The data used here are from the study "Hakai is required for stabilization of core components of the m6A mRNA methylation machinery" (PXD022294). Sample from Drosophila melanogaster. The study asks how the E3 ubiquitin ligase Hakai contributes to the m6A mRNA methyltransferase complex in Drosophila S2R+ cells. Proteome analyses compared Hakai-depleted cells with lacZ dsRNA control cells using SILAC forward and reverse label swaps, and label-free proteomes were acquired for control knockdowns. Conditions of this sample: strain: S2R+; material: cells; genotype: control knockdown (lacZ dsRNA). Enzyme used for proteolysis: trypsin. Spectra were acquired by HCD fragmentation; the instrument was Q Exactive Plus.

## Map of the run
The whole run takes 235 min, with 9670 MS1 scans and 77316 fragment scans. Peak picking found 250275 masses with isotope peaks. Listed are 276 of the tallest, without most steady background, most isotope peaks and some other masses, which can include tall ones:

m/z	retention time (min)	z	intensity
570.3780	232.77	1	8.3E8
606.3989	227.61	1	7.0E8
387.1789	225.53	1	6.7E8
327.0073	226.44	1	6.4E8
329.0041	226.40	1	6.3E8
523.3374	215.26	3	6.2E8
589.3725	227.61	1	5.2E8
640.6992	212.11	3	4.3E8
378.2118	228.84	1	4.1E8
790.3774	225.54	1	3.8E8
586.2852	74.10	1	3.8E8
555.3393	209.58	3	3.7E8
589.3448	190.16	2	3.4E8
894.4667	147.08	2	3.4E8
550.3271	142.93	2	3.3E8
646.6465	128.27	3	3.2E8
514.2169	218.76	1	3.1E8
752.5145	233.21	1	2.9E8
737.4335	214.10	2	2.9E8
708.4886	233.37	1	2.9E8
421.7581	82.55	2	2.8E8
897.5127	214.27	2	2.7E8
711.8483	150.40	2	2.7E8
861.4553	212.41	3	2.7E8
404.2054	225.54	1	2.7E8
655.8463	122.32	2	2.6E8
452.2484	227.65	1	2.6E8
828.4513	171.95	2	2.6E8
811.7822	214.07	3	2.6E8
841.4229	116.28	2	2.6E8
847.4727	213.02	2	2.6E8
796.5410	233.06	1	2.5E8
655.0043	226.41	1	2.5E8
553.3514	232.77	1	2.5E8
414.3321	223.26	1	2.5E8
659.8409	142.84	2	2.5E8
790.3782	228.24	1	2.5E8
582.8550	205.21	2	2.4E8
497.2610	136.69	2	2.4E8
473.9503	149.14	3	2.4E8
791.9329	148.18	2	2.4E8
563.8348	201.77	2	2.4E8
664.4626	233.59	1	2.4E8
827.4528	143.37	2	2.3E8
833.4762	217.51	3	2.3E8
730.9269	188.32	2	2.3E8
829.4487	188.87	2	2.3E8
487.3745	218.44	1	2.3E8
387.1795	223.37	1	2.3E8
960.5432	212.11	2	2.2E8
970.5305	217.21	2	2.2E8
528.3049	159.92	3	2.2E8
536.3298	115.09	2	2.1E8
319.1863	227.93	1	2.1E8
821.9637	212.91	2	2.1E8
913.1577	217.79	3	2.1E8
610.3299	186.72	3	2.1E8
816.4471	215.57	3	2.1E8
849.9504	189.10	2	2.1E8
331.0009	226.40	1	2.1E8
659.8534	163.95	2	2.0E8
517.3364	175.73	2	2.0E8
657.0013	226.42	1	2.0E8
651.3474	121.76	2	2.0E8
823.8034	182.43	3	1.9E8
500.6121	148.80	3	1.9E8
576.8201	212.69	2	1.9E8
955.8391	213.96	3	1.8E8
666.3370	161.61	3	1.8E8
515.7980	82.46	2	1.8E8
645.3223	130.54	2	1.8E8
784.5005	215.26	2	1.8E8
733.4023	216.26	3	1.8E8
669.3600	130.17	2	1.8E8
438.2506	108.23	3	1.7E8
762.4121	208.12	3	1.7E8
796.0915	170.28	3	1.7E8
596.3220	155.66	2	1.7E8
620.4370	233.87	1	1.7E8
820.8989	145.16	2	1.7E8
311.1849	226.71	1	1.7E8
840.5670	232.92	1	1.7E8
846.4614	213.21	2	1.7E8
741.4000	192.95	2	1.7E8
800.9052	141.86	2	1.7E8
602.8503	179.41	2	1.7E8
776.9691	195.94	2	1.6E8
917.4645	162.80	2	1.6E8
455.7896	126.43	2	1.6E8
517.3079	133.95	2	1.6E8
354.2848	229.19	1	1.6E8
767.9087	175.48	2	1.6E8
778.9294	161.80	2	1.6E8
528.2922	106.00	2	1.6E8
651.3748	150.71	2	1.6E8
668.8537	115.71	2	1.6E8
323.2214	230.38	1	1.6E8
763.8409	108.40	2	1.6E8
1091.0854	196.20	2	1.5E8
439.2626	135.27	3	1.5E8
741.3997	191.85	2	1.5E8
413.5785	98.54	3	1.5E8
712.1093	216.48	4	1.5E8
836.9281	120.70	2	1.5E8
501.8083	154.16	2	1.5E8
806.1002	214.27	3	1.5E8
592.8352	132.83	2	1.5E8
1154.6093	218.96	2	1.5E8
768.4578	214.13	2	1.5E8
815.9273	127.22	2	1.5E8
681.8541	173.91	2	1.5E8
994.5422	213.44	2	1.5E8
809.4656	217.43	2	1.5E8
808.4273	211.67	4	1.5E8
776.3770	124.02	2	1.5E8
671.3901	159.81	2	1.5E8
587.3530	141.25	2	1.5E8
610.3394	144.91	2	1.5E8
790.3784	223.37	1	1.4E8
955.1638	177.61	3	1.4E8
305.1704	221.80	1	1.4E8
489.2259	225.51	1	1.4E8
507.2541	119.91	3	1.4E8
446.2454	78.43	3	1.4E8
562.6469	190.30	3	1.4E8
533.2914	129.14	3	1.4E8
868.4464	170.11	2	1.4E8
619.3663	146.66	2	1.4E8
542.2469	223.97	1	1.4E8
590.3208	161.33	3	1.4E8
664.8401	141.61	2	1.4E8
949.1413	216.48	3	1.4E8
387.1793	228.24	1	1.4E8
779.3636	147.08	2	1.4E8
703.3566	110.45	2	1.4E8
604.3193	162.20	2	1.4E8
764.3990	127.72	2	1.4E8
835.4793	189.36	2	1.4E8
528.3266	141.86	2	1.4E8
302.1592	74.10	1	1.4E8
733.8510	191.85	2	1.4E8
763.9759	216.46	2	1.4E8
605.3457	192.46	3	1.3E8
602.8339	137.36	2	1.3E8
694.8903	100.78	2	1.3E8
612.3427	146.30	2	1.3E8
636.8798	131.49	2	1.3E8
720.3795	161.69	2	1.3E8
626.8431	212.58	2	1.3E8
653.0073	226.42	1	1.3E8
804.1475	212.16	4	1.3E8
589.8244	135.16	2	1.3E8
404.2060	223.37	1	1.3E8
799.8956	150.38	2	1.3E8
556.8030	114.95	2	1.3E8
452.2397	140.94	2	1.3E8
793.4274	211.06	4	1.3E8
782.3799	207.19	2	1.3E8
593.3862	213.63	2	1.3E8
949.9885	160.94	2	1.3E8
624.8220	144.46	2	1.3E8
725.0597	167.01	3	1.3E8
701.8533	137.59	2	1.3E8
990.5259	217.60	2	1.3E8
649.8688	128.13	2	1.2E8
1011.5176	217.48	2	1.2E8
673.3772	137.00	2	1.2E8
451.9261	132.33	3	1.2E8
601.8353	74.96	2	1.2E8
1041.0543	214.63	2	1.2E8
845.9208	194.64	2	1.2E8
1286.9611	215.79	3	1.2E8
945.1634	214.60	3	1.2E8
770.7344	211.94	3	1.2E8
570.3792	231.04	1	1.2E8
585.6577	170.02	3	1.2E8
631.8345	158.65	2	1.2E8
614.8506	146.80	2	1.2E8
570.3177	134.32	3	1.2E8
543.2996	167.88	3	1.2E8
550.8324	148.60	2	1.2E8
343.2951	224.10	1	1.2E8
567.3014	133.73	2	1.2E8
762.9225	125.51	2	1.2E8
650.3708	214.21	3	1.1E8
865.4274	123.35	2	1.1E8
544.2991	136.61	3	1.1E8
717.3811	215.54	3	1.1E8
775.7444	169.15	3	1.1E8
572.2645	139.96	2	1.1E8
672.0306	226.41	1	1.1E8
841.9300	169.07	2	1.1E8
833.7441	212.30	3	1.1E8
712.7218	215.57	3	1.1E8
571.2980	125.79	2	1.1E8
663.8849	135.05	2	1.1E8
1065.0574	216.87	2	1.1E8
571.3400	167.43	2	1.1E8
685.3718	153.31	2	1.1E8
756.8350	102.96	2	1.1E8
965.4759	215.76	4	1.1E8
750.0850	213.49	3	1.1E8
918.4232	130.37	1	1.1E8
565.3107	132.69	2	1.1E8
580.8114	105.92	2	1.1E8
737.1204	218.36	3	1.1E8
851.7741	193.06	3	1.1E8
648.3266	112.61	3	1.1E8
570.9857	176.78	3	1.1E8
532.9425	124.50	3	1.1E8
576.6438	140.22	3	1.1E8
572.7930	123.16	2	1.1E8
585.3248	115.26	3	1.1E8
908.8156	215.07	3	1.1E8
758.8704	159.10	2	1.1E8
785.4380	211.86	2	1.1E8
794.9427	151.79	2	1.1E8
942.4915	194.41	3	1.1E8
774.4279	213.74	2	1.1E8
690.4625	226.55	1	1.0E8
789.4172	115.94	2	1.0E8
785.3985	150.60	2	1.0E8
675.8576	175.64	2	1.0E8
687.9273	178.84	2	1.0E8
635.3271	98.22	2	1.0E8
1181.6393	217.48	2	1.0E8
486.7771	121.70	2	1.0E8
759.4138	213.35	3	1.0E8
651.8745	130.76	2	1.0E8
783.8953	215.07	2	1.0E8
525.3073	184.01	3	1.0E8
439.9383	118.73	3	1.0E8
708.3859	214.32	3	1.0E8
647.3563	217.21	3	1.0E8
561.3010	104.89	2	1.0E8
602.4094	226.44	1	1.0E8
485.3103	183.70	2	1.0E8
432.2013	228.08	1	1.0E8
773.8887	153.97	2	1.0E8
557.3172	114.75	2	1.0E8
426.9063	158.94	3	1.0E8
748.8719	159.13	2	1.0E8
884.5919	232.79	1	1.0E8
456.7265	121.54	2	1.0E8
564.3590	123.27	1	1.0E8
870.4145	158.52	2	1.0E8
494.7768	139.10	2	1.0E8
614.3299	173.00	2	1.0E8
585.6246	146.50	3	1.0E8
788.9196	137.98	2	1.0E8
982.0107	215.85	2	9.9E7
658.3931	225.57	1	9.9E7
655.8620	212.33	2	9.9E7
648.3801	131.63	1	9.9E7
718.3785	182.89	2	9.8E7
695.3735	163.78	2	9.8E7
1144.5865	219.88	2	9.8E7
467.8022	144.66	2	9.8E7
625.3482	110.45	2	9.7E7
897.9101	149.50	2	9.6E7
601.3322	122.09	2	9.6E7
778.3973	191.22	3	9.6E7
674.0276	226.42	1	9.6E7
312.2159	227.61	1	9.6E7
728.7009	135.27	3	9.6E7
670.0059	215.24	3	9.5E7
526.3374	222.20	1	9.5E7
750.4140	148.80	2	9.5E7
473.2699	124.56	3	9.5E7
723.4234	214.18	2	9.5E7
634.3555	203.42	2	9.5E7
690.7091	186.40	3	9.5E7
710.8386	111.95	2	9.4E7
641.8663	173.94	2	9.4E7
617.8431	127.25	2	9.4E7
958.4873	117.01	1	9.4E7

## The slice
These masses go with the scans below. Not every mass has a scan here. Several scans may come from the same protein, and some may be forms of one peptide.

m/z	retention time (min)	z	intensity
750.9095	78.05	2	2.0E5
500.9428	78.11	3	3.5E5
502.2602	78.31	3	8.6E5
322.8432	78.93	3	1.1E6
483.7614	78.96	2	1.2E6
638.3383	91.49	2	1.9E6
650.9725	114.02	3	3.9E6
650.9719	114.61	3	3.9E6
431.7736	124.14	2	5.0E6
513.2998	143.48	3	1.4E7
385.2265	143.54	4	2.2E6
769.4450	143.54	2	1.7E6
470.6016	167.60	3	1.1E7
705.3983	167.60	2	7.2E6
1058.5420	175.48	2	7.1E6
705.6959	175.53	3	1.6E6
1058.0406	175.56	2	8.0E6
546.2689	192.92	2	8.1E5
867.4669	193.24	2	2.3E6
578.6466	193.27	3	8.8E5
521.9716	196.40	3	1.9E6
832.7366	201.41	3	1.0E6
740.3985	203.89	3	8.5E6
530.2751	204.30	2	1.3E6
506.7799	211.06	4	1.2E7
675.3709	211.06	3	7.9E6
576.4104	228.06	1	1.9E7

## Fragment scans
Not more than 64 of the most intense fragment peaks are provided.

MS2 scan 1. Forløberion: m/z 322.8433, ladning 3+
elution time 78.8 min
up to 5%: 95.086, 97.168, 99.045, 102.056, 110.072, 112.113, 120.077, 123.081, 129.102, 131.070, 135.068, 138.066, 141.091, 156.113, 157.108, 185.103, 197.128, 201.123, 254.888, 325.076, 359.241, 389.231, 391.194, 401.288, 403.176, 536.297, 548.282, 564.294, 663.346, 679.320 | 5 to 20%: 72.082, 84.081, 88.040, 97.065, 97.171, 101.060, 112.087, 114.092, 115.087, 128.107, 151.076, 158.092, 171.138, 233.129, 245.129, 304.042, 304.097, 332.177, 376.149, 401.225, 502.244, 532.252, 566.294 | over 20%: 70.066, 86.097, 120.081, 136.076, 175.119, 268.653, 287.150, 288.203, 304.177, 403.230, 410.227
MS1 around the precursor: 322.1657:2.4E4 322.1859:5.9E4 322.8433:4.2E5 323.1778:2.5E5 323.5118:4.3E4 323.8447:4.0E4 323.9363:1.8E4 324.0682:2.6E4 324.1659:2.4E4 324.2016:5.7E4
Annotated peaks: 175.119 (y1), 288.203 (y2), 403.230 (y3), 566.294 (y4), 663.346 (y5), 332.177 (y5^2+), 410.227 (y6^2+), 304.177 (b2), 401.225 (b3), 564.294 (b4), 679.320 (b5), 157.108 (y1-H2O), 158.092 (y1-NH3), 548.282 (y4-H2O), 287.150 (b2-NH3), 536.297 (a4), 376.149 (PYD internal), 532.252 (RPYD internal), 70.066 (Imm-P), 86.097 (Imm-L/I), 88.040 (Imm-D), 112.087 (Imm-R-NH3), 120.081 (Imm-F), 136.076 (Imm-Y)
Candidate: FRPYDLR
Confidence: 99%
Protein: RE03681p (Q6AWL1)

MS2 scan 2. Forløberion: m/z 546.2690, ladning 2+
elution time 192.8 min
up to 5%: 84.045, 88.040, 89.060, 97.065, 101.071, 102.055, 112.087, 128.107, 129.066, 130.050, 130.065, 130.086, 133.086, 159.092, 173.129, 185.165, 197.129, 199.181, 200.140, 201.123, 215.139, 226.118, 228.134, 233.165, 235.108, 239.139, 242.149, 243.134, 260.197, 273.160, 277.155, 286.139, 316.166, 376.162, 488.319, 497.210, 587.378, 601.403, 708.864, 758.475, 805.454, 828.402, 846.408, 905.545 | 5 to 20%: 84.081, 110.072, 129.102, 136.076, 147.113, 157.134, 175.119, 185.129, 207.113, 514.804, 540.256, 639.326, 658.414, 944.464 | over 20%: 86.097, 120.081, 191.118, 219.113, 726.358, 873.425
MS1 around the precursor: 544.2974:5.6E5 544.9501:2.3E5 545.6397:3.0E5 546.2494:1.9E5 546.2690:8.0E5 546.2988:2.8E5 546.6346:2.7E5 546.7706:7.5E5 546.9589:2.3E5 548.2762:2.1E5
Annotated peaks: 175.119 (y1), 540.256 (y3), 639.326 (y4), 726.358 (y5), 873.425 (y6), 944.464 (y7), 219.113 (b2), 376.162 (y2-NH3), 191.118 (a2), 207.113 (FS-CO internal), 235.108 (FS internal), 112.087 (Imm-R-NH3), 120.081 (Imm-F), 159.092 (Imm-W)
Candidate: FAFSVFW[Dioxidation]R
Confidence: 90%
Protein: RE03681p (Q6AWL1)

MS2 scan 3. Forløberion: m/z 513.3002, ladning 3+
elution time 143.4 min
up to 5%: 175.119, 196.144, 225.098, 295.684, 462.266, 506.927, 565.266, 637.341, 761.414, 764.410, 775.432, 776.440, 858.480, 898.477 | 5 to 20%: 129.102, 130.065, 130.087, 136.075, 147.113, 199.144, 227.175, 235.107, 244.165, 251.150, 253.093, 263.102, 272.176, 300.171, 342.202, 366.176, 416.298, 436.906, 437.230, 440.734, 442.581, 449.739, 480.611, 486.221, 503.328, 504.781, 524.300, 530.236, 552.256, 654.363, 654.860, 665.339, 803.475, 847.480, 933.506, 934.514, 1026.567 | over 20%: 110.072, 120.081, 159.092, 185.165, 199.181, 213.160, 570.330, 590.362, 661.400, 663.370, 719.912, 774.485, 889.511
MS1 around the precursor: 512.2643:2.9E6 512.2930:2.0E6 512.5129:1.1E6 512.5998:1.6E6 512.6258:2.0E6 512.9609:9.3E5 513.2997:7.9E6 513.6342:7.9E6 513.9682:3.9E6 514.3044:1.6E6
Annotated peaks: 147.113 (y1), 416.298 (y3), 503.328 (y4), 590.362 (y5), 295.684 (y5^2+), 661.400 (y6), 774.485 (y7), 889.511 (y8), 1026.567 (y9), 570.330 (y10^2+), 663.370 (y11^2+), 442.581 (y11^3+), 719.912 (y12^2+), 213.160 (b2), 764.410 (b6), 129.102 (y1-H2O), 130.087 (y1-NH3), 504.781 (y9-H2O^2+), 654.363 (y11-H2O^2+), 654.860 (y11-NH3^2+), 185.165 (a2), 225.098 (HD-CO internal), 251.150 (LH internal), 253.093 (HD internal), 272.176 (LW-CO internal), 300.171 (LW internal), 366.176 (LHD internal), 437.230 (WLH internal), 552.256 (WLHD internal), 110.072 (Imm-H), 159.092 (Imm-W)
Candidate: VLWLHDIASSIRK
Confidence: 99%
Protein: RE03681p (Q6AWL1)

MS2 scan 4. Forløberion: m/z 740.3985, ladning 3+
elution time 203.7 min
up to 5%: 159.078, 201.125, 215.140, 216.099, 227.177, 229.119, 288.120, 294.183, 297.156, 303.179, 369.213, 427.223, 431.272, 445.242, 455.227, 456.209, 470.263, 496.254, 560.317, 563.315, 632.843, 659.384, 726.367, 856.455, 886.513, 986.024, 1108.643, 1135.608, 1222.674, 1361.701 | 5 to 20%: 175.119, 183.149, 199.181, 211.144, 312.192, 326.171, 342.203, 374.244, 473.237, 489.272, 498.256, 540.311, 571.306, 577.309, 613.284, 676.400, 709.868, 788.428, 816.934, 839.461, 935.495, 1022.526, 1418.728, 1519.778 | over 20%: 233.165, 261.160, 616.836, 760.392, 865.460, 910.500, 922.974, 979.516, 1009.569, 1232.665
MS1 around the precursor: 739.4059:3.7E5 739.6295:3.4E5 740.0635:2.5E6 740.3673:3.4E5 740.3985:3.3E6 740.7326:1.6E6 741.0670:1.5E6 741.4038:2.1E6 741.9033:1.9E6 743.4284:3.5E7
Annotated peaks: 175.119 (y1), 303.179 (y2), 431.272 (y3), 560.317 (y4), 659.384 (y5), 788.428 (y6), 935.495 (y7), 1022.526 (y8), 1135.608 (y9), 1232.665 (y10), 616.836 (y10^2+), 1361.701 (y11), 1418.728 (y12), 709.868 (y12^2+), 1519.778 (y13), 760.392 (y13^2+), 816.934 (y14^2+), 865.460 (y15^2+), 922.974 (y16^2+), 979.516 (y17^2+), 261.160 (b2), 374.244 (b3), 489.272 (b4), 856.455 (y15-H2O^2+), 839.461 (b8-H2O), 233.165 (a2), 159.078 (TG internal), 183.149 (PI-CO internal), 199.181 (LL-CO internal), 201.125 (LS internal), 211.144 (PI internal), 215.140 (IT internal), 227.177 (LL internal), 229.119 (LD internal), 288.120 (TGE internal), 294.183 (PIT-H2O internal), 312.192 (PIT internal), 326.171 (LDP internal), 342.203 (LLD internal), 369.213 (PITG internal), 445.242 (PLSF internal), 498.256 (PITGE internal)
Candidate: FLLDPITGEPLSFEVEKQR as its M+1 isotope
Confidence: 99%
Protein: RE03681p (Q6AWL1)

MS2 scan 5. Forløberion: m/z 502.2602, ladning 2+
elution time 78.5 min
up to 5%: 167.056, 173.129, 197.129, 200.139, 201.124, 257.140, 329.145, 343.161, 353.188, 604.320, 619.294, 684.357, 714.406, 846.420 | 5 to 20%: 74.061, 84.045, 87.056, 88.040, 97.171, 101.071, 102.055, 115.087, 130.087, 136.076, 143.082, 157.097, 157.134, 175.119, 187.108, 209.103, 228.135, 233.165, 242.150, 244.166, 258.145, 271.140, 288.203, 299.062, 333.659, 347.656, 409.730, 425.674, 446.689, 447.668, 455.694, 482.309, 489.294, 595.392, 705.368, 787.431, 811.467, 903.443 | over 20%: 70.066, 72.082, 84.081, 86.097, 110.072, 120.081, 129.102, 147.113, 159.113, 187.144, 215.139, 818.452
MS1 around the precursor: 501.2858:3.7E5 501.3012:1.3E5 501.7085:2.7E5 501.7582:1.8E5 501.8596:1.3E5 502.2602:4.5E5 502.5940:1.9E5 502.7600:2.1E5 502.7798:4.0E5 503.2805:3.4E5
Annotated peaks: 147.113 (y1), 619.294 (y5), 846.420 (y7), 903.443 (y8), 157.097 (b2), 271.140 (b3), 130.087 (y1-NH3), 129.102 (a2), 343.161 (NLD internal), 72.082 (Imm-V), 84.045 (Imm-E-H2O), 84.081 (Imm-K-NH3), 86.097 (Imm-L/I), 87.056 (Imm-N), 88.040 (Imm-D), 102.055 (Imm-E)
Candidate: VGNLDDELK as its M+1 isotope
Confidence: 75%
Alternatives: anything else (25%)
Protein: RE03681p (Q6AWL1), if the peptide is right

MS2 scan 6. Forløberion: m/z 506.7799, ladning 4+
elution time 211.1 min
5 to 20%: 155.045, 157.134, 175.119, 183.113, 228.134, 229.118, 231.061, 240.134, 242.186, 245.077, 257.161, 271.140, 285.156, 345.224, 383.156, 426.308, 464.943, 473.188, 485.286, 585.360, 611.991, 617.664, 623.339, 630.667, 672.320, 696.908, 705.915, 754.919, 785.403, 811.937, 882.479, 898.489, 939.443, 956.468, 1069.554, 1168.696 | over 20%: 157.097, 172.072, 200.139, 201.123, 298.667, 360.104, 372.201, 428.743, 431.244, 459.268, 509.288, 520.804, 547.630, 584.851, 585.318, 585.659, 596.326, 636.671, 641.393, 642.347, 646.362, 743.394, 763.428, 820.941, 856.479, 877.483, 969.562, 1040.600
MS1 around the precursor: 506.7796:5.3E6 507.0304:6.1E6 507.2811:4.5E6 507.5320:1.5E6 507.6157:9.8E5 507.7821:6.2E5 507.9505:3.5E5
Annotated peaks: 175.119 (y1), 345.224 (y3), 459.268 (y4), 596.326 (y5), 298.667 (y5^2+), 743.394 (y6), 372.201 (y6^2+), 856.479 (y7), 428.743 (y7^2+), 969.562 (y8), 485.286 (y8^2+), 1040.600 (y9), 520.804 (y9^2+), 1168.696 (y10), 584.851 (y10^2+), 641.393 (y11^2+), 705.915 (y12^2+), 763.428 (y13^2+), 509.288 (y13^3+), 820.941 (y14^2+), 547.630 (y14^3+), 877.483 (y15^2+), 623.339 (y16^3+), 642.347 (y17^3+), 157.097 (b2), 271.140 (b3), 696.908 (y12-H2O^2+), 754.919 (y13-NH3^2+), 811.937 (y14-H2O^2+), 172.072 (GN internal), 200.139 (KA internal), 201.123 (LD-CO internal), 228.134 (NL internal), 229.118 (LD internal), 231.061 (DD internal), 242.186 (LK internal), 245.077 (DE internal), 285.156 (GNL internal), 360.104 (DDE internal), 426.308 (LKAI internal), 473.188 (LDDE internal)
Candidate: VGNLDDELKAILFHNGLR
Confidence: 99%
Protein: RE03681p (Q6AWL1)

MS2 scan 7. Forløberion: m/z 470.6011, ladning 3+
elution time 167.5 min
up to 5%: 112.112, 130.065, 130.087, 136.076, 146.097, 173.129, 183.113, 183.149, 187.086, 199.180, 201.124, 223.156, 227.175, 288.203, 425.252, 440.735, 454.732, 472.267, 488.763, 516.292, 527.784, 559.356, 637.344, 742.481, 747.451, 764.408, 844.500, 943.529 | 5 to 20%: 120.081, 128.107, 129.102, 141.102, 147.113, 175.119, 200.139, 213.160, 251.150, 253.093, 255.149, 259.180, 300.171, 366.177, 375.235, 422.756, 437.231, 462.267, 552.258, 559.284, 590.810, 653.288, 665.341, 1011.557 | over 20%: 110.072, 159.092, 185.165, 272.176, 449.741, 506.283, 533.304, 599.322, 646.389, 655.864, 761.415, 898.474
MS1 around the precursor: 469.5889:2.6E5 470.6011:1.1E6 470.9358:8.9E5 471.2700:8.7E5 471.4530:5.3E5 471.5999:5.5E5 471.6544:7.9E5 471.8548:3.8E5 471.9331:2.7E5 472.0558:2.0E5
Relative to scan 3, this peptide measures about 128.10 Da lighter. Recurring here: that scan's b2 and b6. Shifted by that mass: scan 3's y3 to 288.203 (y2 here), y4 to 375.235 (y3 here), y5 to 462.267 (y4 here), y6 to 533.304 (y5 here), y7 to 646.389 (y6 here).
Annotated peaks: 175.119 (y1), 288.203 (y2), 375.235 (y3), 462.267 (y4), 533.304 (y5), 646.389 (y6), 761.415 (y7), 898.474 (y8), 449.741 (y8^2+), 1011.557 (y9), 506.283 (y9^2+), 599.322 (y10^2+), 655.864 (y11^2+), 213.160 (b2), 764.408 (b6), 440.735 (y8-H2O^2+), 590.810 (y10-NH3^2+), 185.165 (a2), 173.129 (SI-CO internal), 183.113 (SI-H2O internal), 201.124 (SI internal), 223.156 (LH-CO internal), 251.150 (LH internal), 253.093 (HD internal), 272.176 (LW-CO internal), 300.171 (LW internal), 366.177 (LHD internal), 437.231 (WLH internal), 552.258 (WLHD internal), 110.072 (Imm-H), 159.092 (Imm-W)
Candidate: VLWLHDIASSIR
Confidence: 99%
Protein: RE03681p (Q6AWL1)

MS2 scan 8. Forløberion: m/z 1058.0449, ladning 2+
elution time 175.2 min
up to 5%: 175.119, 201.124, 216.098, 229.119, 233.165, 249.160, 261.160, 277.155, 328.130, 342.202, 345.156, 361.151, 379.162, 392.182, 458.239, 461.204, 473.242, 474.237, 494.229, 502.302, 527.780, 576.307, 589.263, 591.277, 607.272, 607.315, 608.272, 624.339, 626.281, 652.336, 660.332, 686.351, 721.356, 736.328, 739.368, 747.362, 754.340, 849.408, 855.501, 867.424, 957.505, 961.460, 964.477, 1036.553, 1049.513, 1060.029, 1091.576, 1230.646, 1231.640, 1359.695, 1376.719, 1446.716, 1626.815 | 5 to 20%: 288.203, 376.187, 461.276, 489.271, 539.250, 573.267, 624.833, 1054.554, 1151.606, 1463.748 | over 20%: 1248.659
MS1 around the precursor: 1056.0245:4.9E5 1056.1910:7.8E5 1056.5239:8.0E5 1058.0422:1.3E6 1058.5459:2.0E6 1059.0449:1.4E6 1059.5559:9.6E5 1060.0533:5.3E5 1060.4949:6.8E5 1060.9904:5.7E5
Annotated peaks: 175.119 (y1), 288.203 (y2), 660.332 (y5), 747.362 (y6), 957.505 (y8), 1054.554 (y9), 527.780 (y9^2+), 1151.606 (y10), 576.307 (y10^2+), 1248.659 (y11), 624.833 (y11^2+), 1376.719 (y12), 1463.748 (y13), 1626.815 (y14), 261.160 (b2), 376.187 (b3), 489.271 (b4), 652.336 (b5), 739.368 (b6), 867.424 (b7), 964.477 (b8), 1230.646 (y11-H2O), 1231.640 (y11-NH3), 1359.695 (y12-NH3), 1446.716 (y13-NH3), 721.356 (b6-H2O), 849.408 (b7-H2O), 233.165 (a2), 461.276 (a4), 624.339 (a5), 201.124 (IS internal), 216.098 (SQ internal), 229.119 (ID internal), 249.160 (IY-CO internal), 277.155 (IY internal), 342.202 (IDI internal), 361.151 (YSQ-H2O internal), 379.162 (YSQ internal), 392.182 (DIY internal), 502.302 (PPPPI internal)
Candidate: FIDIYSQPPPPISQEDLR
Confidence: 99%
Protein: RE03681p (Q6AWL1)

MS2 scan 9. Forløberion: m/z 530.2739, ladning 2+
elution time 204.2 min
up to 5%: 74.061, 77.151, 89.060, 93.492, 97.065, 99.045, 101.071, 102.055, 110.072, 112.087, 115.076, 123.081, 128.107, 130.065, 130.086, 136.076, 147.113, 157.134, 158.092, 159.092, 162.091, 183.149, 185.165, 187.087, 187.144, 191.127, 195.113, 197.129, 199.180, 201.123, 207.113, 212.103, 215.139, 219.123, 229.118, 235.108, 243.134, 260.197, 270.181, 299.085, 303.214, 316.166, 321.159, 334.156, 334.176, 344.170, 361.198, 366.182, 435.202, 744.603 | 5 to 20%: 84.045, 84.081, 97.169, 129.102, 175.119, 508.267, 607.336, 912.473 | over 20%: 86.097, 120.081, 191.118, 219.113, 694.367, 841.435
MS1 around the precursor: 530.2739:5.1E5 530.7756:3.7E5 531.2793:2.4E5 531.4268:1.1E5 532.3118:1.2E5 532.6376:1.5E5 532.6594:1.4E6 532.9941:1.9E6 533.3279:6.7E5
Compared with scan 2, the neutral mass is about 31.99 Da lighter. The peaks in common include scan 2's b2 and y1. Moved by the same mass: that scan's y3 to 508.267, y4 to 607.336, y5 to 694.367, y6 to 841.435, y7 to 912.473.
Annotated peaks: 175.119 (y1), 361.198 (y2), 508.267 (y3), 607.336 (y4), 694.367 (y5), 841.435 (y6), 912.473 (y7), 219.113 (b2), 366.182 (b3), 158.092 (y1-NH3), 344.170 (y2-NH3), 435.202 (b4-H2O), 191.118 (a2), 207.113 (FS-CO internal), 235.108 (FS internal), 316.166 (FSV-H2O internal), 334.156 (FW internal), 334.176 (FSV internal), 112.087 (Imm-R-NH3), 120.081 (Imm-F), 159.092 (Imm-W)
Candidate: FAFSVFWR
Confidence: 99%
Protein: RE03681p (Q6AWL1)

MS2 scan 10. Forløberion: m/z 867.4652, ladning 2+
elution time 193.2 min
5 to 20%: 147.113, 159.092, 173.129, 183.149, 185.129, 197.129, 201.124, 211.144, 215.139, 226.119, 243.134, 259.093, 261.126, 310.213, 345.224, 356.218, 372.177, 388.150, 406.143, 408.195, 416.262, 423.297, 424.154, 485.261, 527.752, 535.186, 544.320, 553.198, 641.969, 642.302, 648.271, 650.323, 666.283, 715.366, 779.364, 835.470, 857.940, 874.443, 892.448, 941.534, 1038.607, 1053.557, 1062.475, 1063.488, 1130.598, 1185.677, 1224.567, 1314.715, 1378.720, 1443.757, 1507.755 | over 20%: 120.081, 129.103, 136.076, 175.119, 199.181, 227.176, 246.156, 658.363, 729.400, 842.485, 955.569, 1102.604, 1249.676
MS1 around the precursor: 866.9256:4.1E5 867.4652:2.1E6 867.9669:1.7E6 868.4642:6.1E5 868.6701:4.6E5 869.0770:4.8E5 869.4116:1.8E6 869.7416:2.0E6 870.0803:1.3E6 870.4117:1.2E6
Annotated peaks: 175.119 (y1), 246.156 (y2), 345.224 (y3), 416.262 (y4), 544.320 (y5), 658.363 (y6), 729.400 (y7), 842.485 (y8), 955.569 (y9), 1102.604 (y10), 1249.676 (y11), 1378.720 (y12), 1507.755 (y13), 227.176 (b2), 356.218 (b3), 485.261 (b4), 779.364 (b6), 892.448 (b7), 1038.607 (y10-CH4SO), 1185.677 (y11-CH4SO), 1314.715 (y12-CH4SO), 1443.757 (y13-CH4SO), 715.366 (b6-CH4SO), 874.443 (b7-H2O), 941.534 (b8-CH4SO), 199.181 (a2), 835.470 (precursor-CH4SO^2+), 185.129 (LA internal), 215.139 (IE-CO internal), 243.134 (IE internal), 259.093 (EE internal), 261.126 (M[Oxidation]L internal), 372.177 (IEE internal), 406.143 (EFM[Oxidation]-H2O internal), 408.195 (FM[Oxidation]L internal), 424.154 (EFM[Oxidation] internal), 553.198 (EEFM[Oxidation] internal), 120.081 (Imm-F)
Candidate: LIEEFM[Oxidation]LLANQAVAR
Confidence: 99%
Protein: RE03681p (Q6AWL1)

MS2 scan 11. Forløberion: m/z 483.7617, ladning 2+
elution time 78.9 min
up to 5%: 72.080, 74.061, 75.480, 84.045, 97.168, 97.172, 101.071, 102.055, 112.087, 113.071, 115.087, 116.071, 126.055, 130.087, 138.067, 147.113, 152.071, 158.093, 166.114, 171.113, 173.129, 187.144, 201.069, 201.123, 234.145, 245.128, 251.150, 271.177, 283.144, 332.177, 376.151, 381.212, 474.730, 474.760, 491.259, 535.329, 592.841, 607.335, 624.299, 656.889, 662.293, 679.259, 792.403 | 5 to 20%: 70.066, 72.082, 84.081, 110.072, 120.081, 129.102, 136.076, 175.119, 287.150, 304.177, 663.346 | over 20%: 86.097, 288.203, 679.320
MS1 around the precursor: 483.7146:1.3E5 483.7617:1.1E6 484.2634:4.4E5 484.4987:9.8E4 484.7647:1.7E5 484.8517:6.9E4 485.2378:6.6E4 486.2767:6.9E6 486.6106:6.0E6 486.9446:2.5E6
Annotated peaks: 175.119 (y1), 288.203 (y2), 663.346 (y5), 332.177 (y5^2+), 304.177 (b2), 679.320 (b5), 792.403 (b6), 158.093 (y1-NH3), 271.177 (y2-NH3), 287.150 (b2-NH3), 662.293 (b5-NH3), 474.760 (precursor-H2O^2+), 376.151 (PYD internal), 70.066 (Imm-P), 86.097 (Imm-L/I), 112.087 (Imm-R-NH3), 120.081 (Imm-F), 136.076 (Imm-Y)
Candidate: FRPYDLR
Confidence: 45%
Alternatives: anything else (55%)
Protein: RE03681p (Q6AWL1), if the peptide is right

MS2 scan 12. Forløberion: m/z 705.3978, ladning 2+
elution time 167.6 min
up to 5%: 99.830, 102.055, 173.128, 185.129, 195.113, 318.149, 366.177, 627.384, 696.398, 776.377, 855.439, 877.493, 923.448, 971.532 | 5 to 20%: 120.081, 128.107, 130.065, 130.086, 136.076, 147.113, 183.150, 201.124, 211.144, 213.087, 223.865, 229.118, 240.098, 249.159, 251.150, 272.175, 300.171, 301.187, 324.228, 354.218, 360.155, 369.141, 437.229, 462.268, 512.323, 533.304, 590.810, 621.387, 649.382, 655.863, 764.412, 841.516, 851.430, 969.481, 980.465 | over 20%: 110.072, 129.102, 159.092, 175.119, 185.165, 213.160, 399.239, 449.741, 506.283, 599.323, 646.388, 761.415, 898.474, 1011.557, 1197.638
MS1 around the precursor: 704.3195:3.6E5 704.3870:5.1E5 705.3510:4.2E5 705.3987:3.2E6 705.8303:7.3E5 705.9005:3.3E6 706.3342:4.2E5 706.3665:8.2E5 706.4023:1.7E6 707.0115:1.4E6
The same neutral mass as scan 7, in a different charge state and at about the same time. The peaks in common include scan 7's y6, y7, y8, y8^2+, y9, y9^2+, y10^2+ and y11^2+.
Annotated peaks: 175.119 (y1), 462.268 (y4), 533.304 (y5), 646.388 (y6), 761.415 (y7), 898.474 (y8), 449.741 (y8^2+), 1011.557 (y9), 506.283 (y9^2+), 1197.638 (y10), 599.323 (y10^2+), 655.863 (y11^2+), 213.160 (b2), 399.239 (b3), 512.323 (b4), 649.382 (b5), 764.412 (b6), 877.493 (b7), 590.810 (y10-NH3^2+), 185.165 (a2), 621.387 (a5), 696.398 (precursor-H2O^2+), 173.128 (SI-CO internal), 185.129 (IA internal), 201.124 (SI internal), 229.118 (DI internal), 251.150 (LH internal), 272.175 (LW-CO internal), 300.171 (LW internal), 366.177 (LHD internal), 437.229 (WLH internal), 110.072 (Imm-H), 159.092 (Imm-W)
Candidate: VLWLHDIASSIR
Confidence: 99%
Protein: RE03681p (Q6AWL1)

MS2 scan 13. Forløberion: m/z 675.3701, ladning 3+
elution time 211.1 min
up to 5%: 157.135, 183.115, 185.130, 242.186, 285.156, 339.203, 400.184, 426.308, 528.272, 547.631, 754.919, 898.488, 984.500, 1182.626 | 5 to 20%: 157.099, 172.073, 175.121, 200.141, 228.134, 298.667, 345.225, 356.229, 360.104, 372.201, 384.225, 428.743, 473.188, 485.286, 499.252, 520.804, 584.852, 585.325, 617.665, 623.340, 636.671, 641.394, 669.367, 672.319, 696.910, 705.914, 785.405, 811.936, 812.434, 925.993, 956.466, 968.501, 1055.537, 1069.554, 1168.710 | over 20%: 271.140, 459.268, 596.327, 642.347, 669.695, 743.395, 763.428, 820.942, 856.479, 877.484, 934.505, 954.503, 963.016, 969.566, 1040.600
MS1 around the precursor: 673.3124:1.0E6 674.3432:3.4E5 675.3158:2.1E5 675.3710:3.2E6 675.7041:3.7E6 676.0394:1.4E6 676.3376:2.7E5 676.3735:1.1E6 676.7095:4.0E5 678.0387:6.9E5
The same neutral mass as scan 6, at another charge and at about the same time. The peaks in common include that scan's y10^2+, y11^2+, y12^2+, y13^2+, y14^2+, y15^2+, y16^3+ and y17^3+.
Annotated peaks: 175.121 (y1), 345.225 (y3), 459.268 (y4), 596.327 (y5), 298.667 (y5^2+), 743.395 (y6), 372.201 (y6^2+), 856.479 (y7), 428.743 (y7^2+), 969.566 (y8), 485.286 (y8^2+), 1040.600 (y9), 520.804 (y9^2+), 584.852 (y10^2+), 641.394 (y11^2+), 705.914 (y12^2+), 763.428 (y13^2+), 820.942 (y14^2+), 877.484 (y15^2+), 585.325 (y15^3+), 934.505 (y16^2+), 623.340 (y16^3+), 963.016 (y17^2+), 642.347 (y17^3+), 157.099 (b2), 271.140 (b3), 384.225 (b4), 499.252 (b5), 984.500 (b9), 1055.537 (b10), 528.272 (b10^2+), 696.910 (y12-H2O^2+), 754.919 (y13-NH3^2+), 811.936 (y14-H2O^2+), 812.434 (y14-NH3^2+), 925.993 (y16-NH3^2+), 954.503 (y17-NH3^2+), 356.229 (a4), 669.367 (precursor-H2O^3+), 669.695 (precursor-NH3^3+), 157.135 (AI-CO internal), 172.073 (GN internal), 185.130 (AI internal), 200.141 (KA internal), 228.134 (NL internal), 242.186 (LK internal), 285.156 (GNL internal), 360.104 (DDE internal), 400.184 (GNLD internal), 426.308 (LKAI internal), 473.188 (LDDE internal)
Candidate: VGNLDDELKAILFHNGLR
Confidence: 99%
Protein: RE03681p (Q6AWL1)

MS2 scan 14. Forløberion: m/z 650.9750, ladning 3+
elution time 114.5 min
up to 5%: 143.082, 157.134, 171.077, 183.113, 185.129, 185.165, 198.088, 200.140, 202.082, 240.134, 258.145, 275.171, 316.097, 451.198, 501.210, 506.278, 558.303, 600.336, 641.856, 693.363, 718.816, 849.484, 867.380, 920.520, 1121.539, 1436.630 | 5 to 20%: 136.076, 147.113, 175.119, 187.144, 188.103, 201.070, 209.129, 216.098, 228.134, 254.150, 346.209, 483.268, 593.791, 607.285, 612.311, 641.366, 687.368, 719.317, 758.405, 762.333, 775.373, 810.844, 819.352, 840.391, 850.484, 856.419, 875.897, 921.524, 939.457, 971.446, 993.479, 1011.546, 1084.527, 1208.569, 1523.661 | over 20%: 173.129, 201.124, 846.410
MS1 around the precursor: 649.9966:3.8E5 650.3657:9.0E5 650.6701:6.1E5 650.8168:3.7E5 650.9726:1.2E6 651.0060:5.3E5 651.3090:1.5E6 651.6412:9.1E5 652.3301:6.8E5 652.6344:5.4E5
Annotated peaks: 147.113 (y1), 275.171 (y2), 346.209 (y3), 483.268 (y4), 612.311 (y5), 775.373 (y6), 846.410 (y7), 993.479 (y8), 1121.539 (y9), 1208.569 (y10), 1436.630 (y11), 718.816 (y11^2+), 1523.661 (y12), 762.333 (y12^2+), 819.352 (y13^2+), 875.897 (y14^2+), 201.124 (b2), 258.145 (y2-NH3), 810.844 (y13-NH3^2+), 867.380 (y14-NH3^2+), 183.113 (b2-H2O), 173.129 (a2), 188.103 (SQ-CO internal), 198.088 (SQ-H2O internal), 200.140 (IN-CO internal), 202.082 (NS internal), 216.098 (SQ internal), 228.134 (IN internal), 316.097 (SC[Nethylmaleimide] internal), 501.210 (AYEH internal), 136.076 (Imm-Y), 719.317 (y11^2+ 13C)
Candidate: TVINSC[Nethylmaleimide]SQFAYEHAQK
Confidence: 99%
Protein: RE03681p (Q6AWL1)

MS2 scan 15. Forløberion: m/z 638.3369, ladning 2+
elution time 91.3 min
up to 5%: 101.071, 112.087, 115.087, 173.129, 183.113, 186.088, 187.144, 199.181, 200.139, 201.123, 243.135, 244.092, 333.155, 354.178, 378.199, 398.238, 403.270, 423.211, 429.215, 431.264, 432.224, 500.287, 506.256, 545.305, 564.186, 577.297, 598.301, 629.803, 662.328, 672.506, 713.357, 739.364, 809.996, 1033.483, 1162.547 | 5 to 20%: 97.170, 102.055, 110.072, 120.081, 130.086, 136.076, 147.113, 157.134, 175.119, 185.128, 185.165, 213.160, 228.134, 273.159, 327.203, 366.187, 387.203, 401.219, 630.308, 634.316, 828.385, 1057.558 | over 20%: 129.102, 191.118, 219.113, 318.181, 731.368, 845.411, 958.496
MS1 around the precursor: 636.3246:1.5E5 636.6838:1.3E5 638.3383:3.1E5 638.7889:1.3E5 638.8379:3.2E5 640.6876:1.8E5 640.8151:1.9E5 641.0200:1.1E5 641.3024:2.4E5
Annotated peaks: 147.113 (y1), 378.199 (y4), 506.256 (y5), 577.297 (y6), 634.316 (y7), 731.368 (y8), 366.187 (y8^2+), 845.411 (y9), 423.211 (y9^2+), 958.496 (y10), 1057.558 (y11), 219.113 (b2), 318.181 (b3), 431.264 (b4), 545.305 (b5), 129.102 (y1-H2O), 130.086 (y1-NH3), 713.357 (y8-H2O), 828.385 (y9-NH3), 191.118 (a2), 403.270 (a4), 185.165 (VL-CO internal), 186.088 (QG internal), 200.139 (LN-CO internal), 213.160 (VL internal), 228.134 (LN internal), 327.203 (VLN internal), 354.178 (PGAQ internal), 101.071 (Imm-Q), 120.081 (Imm-F)
Candidate: AFVLNPGAQGSSK
Confidence: 99%
Protein: RE03681p (Q6AWL1)

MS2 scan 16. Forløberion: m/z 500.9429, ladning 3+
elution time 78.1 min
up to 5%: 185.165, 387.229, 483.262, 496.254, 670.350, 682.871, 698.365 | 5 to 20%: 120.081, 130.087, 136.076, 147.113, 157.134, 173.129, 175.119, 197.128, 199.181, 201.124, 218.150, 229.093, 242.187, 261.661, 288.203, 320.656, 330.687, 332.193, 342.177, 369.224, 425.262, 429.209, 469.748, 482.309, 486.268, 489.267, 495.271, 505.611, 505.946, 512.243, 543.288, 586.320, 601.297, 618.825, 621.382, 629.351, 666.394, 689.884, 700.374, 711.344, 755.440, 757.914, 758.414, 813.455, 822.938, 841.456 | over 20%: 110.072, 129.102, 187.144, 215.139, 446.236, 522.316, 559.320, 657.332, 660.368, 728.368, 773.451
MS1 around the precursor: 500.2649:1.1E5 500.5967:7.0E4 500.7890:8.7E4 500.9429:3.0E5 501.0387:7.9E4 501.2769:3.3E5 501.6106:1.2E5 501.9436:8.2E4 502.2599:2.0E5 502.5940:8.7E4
Annotated peaks: 147.113 (y1), 218.150 (y2), 332.193 (y3), 446.236 (y4), 559.320 (y5), 660.368 (y6), 330.687 (y6^2+), 773.451 (y7), 387.229 (y7^2+), 486.268 (b4), 657.332 (b6), 728.368 (b7), 841.456 (b8), 129.102 (y1-H2O), 130.087 (y1-NH3), 201.124 (y2-NH3), 429.209 (y4-NH3), 755.440 (y7-H2O), 320.656 (b6-NH3^2+), 711.344 (b7-NH3), 700.374 (a7), 813.455 (a8), 495.271 (precursor-NH3^3+), 187.144 (LT-CO internal), 197.128 (LT-H2O internal), 215.139 (LT internal), 229.093 (NN internal), 342.177 (INN internal)
Candidate: TRLDNGALTINNAK
Confidence: 98%
Protein: RE03681p (Q6AWL1)

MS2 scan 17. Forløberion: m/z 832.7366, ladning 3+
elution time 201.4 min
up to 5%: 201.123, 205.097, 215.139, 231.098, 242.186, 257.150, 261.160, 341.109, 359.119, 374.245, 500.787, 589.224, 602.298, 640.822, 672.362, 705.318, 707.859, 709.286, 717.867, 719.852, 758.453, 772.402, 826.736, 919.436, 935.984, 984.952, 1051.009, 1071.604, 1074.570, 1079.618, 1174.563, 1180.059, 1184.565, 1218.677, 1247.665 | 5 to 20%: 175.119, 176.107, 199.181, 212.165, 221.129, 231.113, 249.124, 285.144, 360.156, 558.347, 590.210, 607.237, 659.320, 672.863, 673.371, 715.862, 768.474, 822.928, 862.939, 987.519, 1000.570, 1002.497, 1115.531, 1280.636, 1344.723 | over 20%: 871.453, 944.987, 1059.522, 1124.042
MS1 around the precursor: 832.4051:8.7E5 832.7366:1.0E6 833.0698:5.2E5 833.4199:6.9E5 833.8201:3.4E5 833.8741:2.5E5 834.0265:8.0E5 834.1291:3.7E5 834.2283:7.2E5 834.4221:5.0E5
Annotated peaks: 175.119 (y1), 558.347 (y4), 673.371 (y5), 602.298 (y10^2+), 659.320 (y11^2+), 715.862 (y12^2+), 772.402 (y13^2+), 822.928 (y14^2+), 871.453 (y15^2+), 944.987 (y16^2+), 1002.497 (y17^2+), 1059.522 (y18^2+), 1124.042 (y19^2+), 1174.563 (y20^2+), 249.124 (b2), 607.237 (b5), 862.939 (y15-NH3^2+), 935.984 (y16-H2O^2+), 1051.009 (y18-NH3^2+), 1115.531 (y19-NH3^2+), 231.113 (b2-H2O), 360.156 (b3-H2O), 589.224 (b5-H2O), 590.210 (b5-NH3), 221.129 (a2), 826.736 (precursor-NH3^3+), 205.097 (GF internal), 215.139 (TI internal), 231.098 (TE internal), 341.109 (END-H2O internal), 359.119 (END internal)
Candidate: FTENDFPTILNGFNPDDIRNR as its M+1 isotope
Confidence: 99%
Protein: RE03681p (Q6AWL1)

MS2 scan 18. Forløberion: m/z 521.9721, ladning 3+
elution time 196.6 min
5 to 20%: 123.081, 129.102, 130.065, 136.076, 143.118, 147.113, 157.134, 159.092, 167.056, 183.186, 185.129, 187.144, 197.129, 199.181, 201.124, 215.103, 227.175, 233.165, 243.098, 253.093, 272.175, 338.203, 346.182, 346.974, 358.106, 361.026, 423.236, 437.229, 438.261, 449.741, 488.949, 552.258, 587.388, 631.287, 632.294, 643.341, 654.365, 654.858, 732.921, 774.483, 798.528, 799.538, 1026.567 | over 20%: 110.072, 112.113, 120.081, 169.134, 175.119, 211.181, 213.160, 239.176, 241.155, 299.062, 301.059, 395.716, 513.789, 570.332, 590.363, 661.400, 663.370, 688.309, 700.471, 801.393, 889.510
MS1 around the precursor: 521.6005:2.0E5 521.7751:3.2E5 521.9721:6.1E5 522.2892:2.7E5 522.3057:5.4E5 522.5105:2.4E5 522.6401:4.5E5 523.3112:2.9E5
Annotated peaks: 147.113 (y1), 590.363 (y5), 661.400 (y6), 774.483 (y7), 889.510 (y8), 1026.567 (y9), 513.789 (y9^2+), 570.332 (y10^2+), 663.370 (y11^2+), 239.176 (b2), 338.203 (b5^2+), 395.716 (b6^2+), 129.102 (y1-H2O), 654.365 (y11-H2O^2+), 654.858 (y11-NH3^2+), 211.181 (a2), 437.229 (WLH internal), 552.258 (WLHD internal), 110.072 (Imm-H), 159.092 (Imm-W)
Candidate: [Delta:H(2)C(2)]-VLWLHDIASSIRK
Confidence: 30%
Alternatives: anything else (70%)
Protein: RE03681p (Q6AWL1), if the peptide is right

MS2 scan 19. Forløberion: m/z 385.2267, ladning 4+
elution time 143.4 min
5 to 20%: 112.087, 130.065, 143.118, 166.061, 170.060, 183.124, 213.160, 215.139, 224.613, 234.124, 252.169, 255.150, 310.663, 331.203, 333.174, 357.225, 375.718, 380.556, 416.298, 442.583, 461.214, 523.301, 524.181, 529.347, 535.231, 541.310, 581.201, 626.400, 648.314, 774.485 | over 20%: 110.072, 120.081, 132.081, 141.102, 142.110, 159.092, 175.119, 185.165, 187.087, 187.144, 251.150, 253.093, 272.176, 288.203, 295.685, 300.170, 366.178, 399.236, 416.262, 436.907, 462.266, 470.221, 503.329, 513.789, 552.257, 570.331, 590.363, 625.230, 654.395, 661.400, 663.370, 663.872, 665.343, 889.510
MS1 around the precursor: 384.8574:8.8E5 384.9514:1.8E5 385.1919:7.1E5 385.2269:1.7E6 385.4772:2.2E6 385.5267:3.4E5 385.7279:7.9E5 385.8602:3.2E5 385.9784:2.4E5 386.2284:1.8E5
The same neutral mass as scan 3, at another charge and at about the same time. The peaks in common include that scan's y5, y5^2+, y6, y7, y8, y10^2+, y11^2+ and y11^3+.
Annotated peaks: 416.298 (y3), 503.329 (y4), 252.169 (y4^2+), 590.363 (y5), 295.685 (y5^2+), 661.400 (y6), 331.203 (y6^2+), 774.485 (y7), 889.510 (y8), 513.789 (y9^2+), 570.331 (y10^2+), 380.556 (y10^3+), 663.370 (y11^2+), 442.583 (y11^3+), 213.160 (b2), 399.236 (b3), 185.165 (a2), 251.150 (LH internal), 253.093 (HD internal), 272.176 (LW-CO internal), 300.170 (LW internal), 357.225 (SIR internal), 366.178 (LHD internal), 552.257 (WLHD internal), 110.072 (Imm-H), 112.087 (Imm-R-NH3), 159.092 (Imm-W), 663.872 (y11^2+ 13C)
Candidate: VLWLHDIASSIRK
Confidence: 99%
Protein: RE03681p (Q6AWL1)

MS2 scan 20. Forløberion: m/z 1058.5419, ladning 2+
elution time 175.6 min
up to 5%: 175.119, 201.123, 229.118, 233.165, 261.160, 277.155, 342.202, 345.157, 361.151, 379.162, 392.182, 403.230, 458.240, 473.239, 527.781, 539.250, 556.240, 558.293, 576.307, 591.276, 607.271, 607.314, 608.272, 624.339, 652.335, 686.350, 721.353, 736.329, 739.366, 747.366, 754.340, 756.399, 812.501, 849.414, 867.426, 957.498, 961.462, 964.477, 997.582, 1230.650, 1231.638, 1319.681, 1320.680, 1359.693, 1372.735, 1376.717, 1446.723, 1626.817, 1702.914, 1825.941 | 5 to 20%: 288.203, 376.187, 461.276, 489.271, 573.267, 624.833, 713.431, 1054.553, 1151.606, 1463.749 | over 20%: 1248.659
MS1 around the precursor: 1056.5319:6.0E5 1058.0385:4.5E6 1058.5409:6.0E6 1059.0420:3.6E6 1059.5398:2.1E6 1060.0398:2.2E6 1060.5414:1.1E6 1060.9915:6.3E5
Annotated peaks: 175.119 (y1), 288.203 (y2), 403.230 (y3), 747.366 (y6), 957.498 (y8), 1054.553 (y9), 527.781 (y9^2+), 1151.606 (y10), 576.307 (y10^2+), 1248.659 (y11), 624.833 (y11^2+), 1376.717 (y12), 1463.749 (y13), 1626.817 (y14), 261.160 (b2), 376.187 (b3), 489.271 (b4), 652.335 (b5), 739.366 (b6), 867.426 (b7), 964.477 (b8), 1230.650 (y11-H2O), 1231.638 (y11-NH3), 1359.693 (y12-NH3), 1446.723 (y13-NH3), 721.353 (b6-H2O), 849.414 (b7-H2O), 233.165 (a2), 461.276 (a4), 624.339 (a5), 201.123 (IS internal), 229.118 (ID internal), 277.155 (IY internal), 342.202 (IDI internal), 361.151 (YSQ-H2O internal), 379.162 (YSQ internal), 392.182 (DIY internal)
Candidate: FIDIYSQPPPPISQEDLR as its M+1 isotope
Confidence: 99%
Protein: RE03681p (Q6AWL1)

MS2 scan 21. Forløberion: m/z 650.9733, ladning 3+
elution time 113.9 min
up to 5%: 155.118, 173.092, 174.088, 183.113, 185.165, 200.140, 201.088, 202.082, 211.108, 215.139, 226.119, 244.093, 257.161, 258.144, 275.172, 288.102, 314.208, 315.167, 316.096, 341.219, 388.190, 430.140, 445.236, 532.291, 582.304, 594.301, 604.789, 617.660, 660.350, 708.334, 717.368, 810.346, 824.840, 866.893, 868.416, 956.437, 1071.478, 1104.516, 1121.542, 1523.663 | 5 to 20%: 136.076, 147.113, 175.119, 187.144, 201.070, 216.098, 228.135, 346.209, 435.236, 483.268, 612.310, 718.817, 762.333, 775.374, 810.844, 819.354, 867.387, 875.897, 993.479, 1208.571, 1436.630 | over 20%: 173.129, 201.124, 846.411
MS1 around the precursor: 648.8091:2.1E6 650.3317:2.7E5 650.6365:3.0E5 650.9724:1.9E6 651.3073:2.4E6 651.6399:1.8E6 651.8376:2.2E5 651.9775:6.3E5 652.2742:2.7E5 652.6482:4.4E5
Same precursor as scan 14. Recurring here: that scan's y9, y10, y11, y11^2+, y12, y12^2+, y13^2+ and y14^2+.
Annotated peaks: 147.113 (y1), 275.172 (y2), 346.209 (y3), 483.268 (y4), 612.310 (y5), 775.374 (y6), 388.190 (y6^2+), 846.411 (y7), 993.479 (y8), 1121.542 (y9), 1208.571 (y10), 604.789 (y10^2+), 1436.630 (y11), 718.817 (y11^2+), 1523.663 (y12), 762.333 (y12^2+), 819.354 (y13^2+), 875.897 (y14^2+), 201.124 (b2), 314.208 (b3), 257.161 (y2-H2O), 258.144 (y2-NH3), 594.301 (y5-H2O), 1104.516 (y9-NH3), 810.346 (y13-H2O^2+), 810.844 (y13-NH3^2+), 866.893 (y14-H2O^2+), 867.387 (y14-NH3^2+), 183.113 (b2-H2O), 173.129 (a2), 174.088 (NS-CO internal), 200.140 (IN-CO internal), 202.082 (NS internal), 216.098 (SQ internal), 228.135 (IN internal), 288.102 (SC[Nethylmaleimide]-CO internal), 315.167 (INS internal), 316.096 (SC[Nethylmaleimide] internal), 430.140 (NSC[Nethylmaleimide] internal), 136.076 (Imm-Y)
Candidate: TVINSC[Nethylmaleimide]SQFAYEHAQK
Confidence: 99%
Protein: RE03681p (Q6AWL1)

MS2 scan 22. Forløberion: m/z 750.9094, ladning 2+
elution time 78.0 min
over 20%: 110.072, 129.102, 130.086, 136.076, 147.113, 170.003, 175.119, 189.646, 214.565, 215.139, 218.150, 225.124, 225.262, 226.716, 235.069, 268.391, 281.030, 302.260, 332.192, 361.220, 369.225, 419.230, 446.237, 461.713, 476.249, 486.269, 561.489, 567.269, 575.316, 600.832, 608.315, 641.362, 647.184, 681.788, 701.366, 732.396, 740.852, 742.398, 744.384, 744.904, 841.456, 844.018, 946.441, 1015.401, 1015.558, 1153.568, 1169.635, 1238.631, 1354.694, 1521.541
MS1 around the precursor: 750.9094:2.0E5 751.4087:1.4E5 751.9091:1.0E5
The same neutral mass as scan 16, at another charge and at about the same time. Shared peaks include scan 16's b4, b8, y1, y2, y3 and y4.
Annotated peaks: 147.113 (y1), 218.150 (y2), 332.192 (y3), 446.237 (y4), 1015.558 (y10), 486.269 (b4), 841.456 (b8), 1169.635 (b11), 129.102 (y1-H2O), 130.086 (y1-NH3), 742.398 (precursor-NH3^2+)
Candidate: TRLDNGALTINNAK
Confidence: 90%
Protein: RE03681p (Q6AWL1)

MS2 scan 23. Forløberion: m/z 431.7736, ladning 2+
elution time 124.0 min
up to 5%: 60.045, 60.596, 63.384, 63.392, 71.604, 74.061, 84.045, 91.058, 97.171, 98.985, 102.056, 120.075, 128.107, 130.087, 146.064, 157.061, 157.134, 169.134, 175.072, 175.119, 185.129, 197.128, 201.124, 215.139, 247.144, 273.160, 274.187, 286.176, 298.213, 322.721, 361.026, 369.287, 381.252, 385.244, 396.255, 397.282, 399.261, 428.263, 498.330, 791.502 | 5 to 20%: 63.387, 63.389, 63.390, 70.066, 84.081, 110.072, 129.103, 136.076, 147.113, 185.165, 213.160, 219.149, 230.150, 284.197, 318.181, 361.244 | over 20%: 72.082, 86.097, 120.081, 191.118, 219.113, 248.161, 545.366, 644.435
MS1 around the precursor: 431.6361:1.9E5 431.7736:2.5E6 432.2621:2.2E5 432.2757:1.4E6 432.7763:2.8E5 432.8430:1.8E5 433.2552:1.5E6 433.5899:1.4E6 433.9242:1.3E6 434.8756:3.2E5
Annotated peaks: 147.113 (y1), 248.161 (y2), 361.244 (y3), 545.366 (y5), 644.435 (y6), 322.721 (y6^2+), 791.502 (y7), 396.255 (y7^2+), 219.113 (b2), 318.181 (b3), 129.103 (y1-H2O), 130.087 (y1-NH3), 230.150 (y2-H2O), 191.118 (a2), 157.134 (IA-CO internal), 185.129 (IA internal), 185.165 (VI-CO internal), 197.128 (IT-H2O internal), 213.160 (VI internal), 215.139 (IT internal), 219.149 (FV-CO internal), 247.144 (FV internal), 284.197 (VIA internal), 286.176 (AIT internal), 298.213 (IAI internal), 397.282 (VIAI internal), 399.261 (IAIT internal), 72.082 (Imm-V), 74.061 (Imm-T), 84.081 (Imm-K-NH3), 86.097 (Imm-L/I), 120.081 (Imm-F)
Candidate: AFVIAITK
Confidence: 99%
Protein: RE03681p (Q6AWL1)

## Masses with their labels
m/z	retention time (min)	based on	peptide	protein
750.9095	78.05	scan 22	TRLDNGALTINNAK	RE03681p (Q6AWL1)
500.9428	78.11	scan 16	TRLDNGALTINNAK	RE03681p (Q6AWL1)
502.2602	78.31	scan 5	VGNLDDELK as its M+1 isotope (uncertain)	RE03681p (Q6AWL1), if the peptide is right
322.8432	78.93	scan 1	FRPYDLR	RE03681p (Q6AWL1)
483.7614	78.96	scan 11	FRPYDLR (only a guess)	RE03681p (Q6AWL1), if the peptide is right
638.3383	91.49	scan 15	AFVLNPGAQGSSK	RE03681p (Q6AWL1)
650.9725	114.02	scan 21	TVINSC[Nethylmaleimide]SQFAYEHAQK	RE03681p (Q6AWL1)
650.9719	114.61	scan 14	TVINSC[Nethylmaleimide]SQFAYEHAQK	RE03681p (Q6AWL1)
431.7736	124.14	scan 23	AFVIAITK	RE03681p (Q6AWL1)
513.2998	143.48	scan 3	VLWLHDIASSIRK	RE03681p (Q6AWL1)
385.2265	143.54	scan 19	VLWLHDIASSIRK	RE03681p (Q6AWL1)
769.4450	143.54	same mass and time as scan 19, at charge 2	VLWLHDIASSIRK	RE03681p (Q6AWL1)
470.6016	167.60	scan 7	VLWLHDIASSIR	RE03681p (Q6AWL1)
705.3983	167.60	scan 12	VLWLHDIASSIR	RE03681p (Q6AWL1)
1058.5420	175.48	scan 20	FIDIYSQPPPPISQEDLR as its M+1 isotope	RE03681p (Q6AWL1)
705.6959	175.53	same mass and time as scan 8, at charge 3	FIDIYSQPPPPISQEDLR	RE03681p (Q6AWL1)
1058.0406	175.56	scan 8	FIDIYSQPPPPISQEDLR	RE03681p (Q6AWL1)
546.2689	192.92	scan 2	FAFSVFW[Dioxidation]R	RE03681p (Q6AWL1)
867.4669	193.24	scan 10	LIEEFM[Oxidation]LLANQAVAR	RE03681p (Q6AWL1)
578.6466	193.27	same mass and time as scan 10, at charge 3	LIEEFM[Oxidation]LLANQAVAR	RE03681p (Q6AWL1)
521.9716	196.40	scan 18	[Delta:H(2)C(2)]-VLWLHDIASSIRK (only a guess)	RE03681p (Q6AWL1), if the peptide is right
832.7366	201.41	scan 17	FTENDFPTILNGFNPDDIRNR as its M+1 isotope	RE03681p (Q6AWL1)
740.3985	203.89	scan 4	FLLDPITGEPLSFEVEKQR as its M+1 isotope	RE03681p (Q6AWL1)
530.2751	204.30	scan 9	FAFSVFWR	RE03681p (Q6AWL1)
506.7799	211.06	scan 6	VGNLDDELKAILFHNGLR	RE03681p (Q6AWL1)
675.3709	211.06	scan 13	VGNLDDELKAILFHNGLR	RE03681p (Q6AWL1)
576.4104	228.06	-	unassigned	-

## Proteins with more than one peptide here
- Scans 1, 2, 3, 4, 6, 7, 8, 9, 10, 12, 13, 14, 15, 16, 17, 19, 20, 21, 22 and 23: 13 peptides of RE03681p (Q6AWL1). These scans cover residues 359-371, 422-429, 457-463, 515-532, 541-558, 650-657, 674-689, 698-745, 748-766 and 771-785 of its 1044 residues. Scans 5, 11 and 18 may belong here too.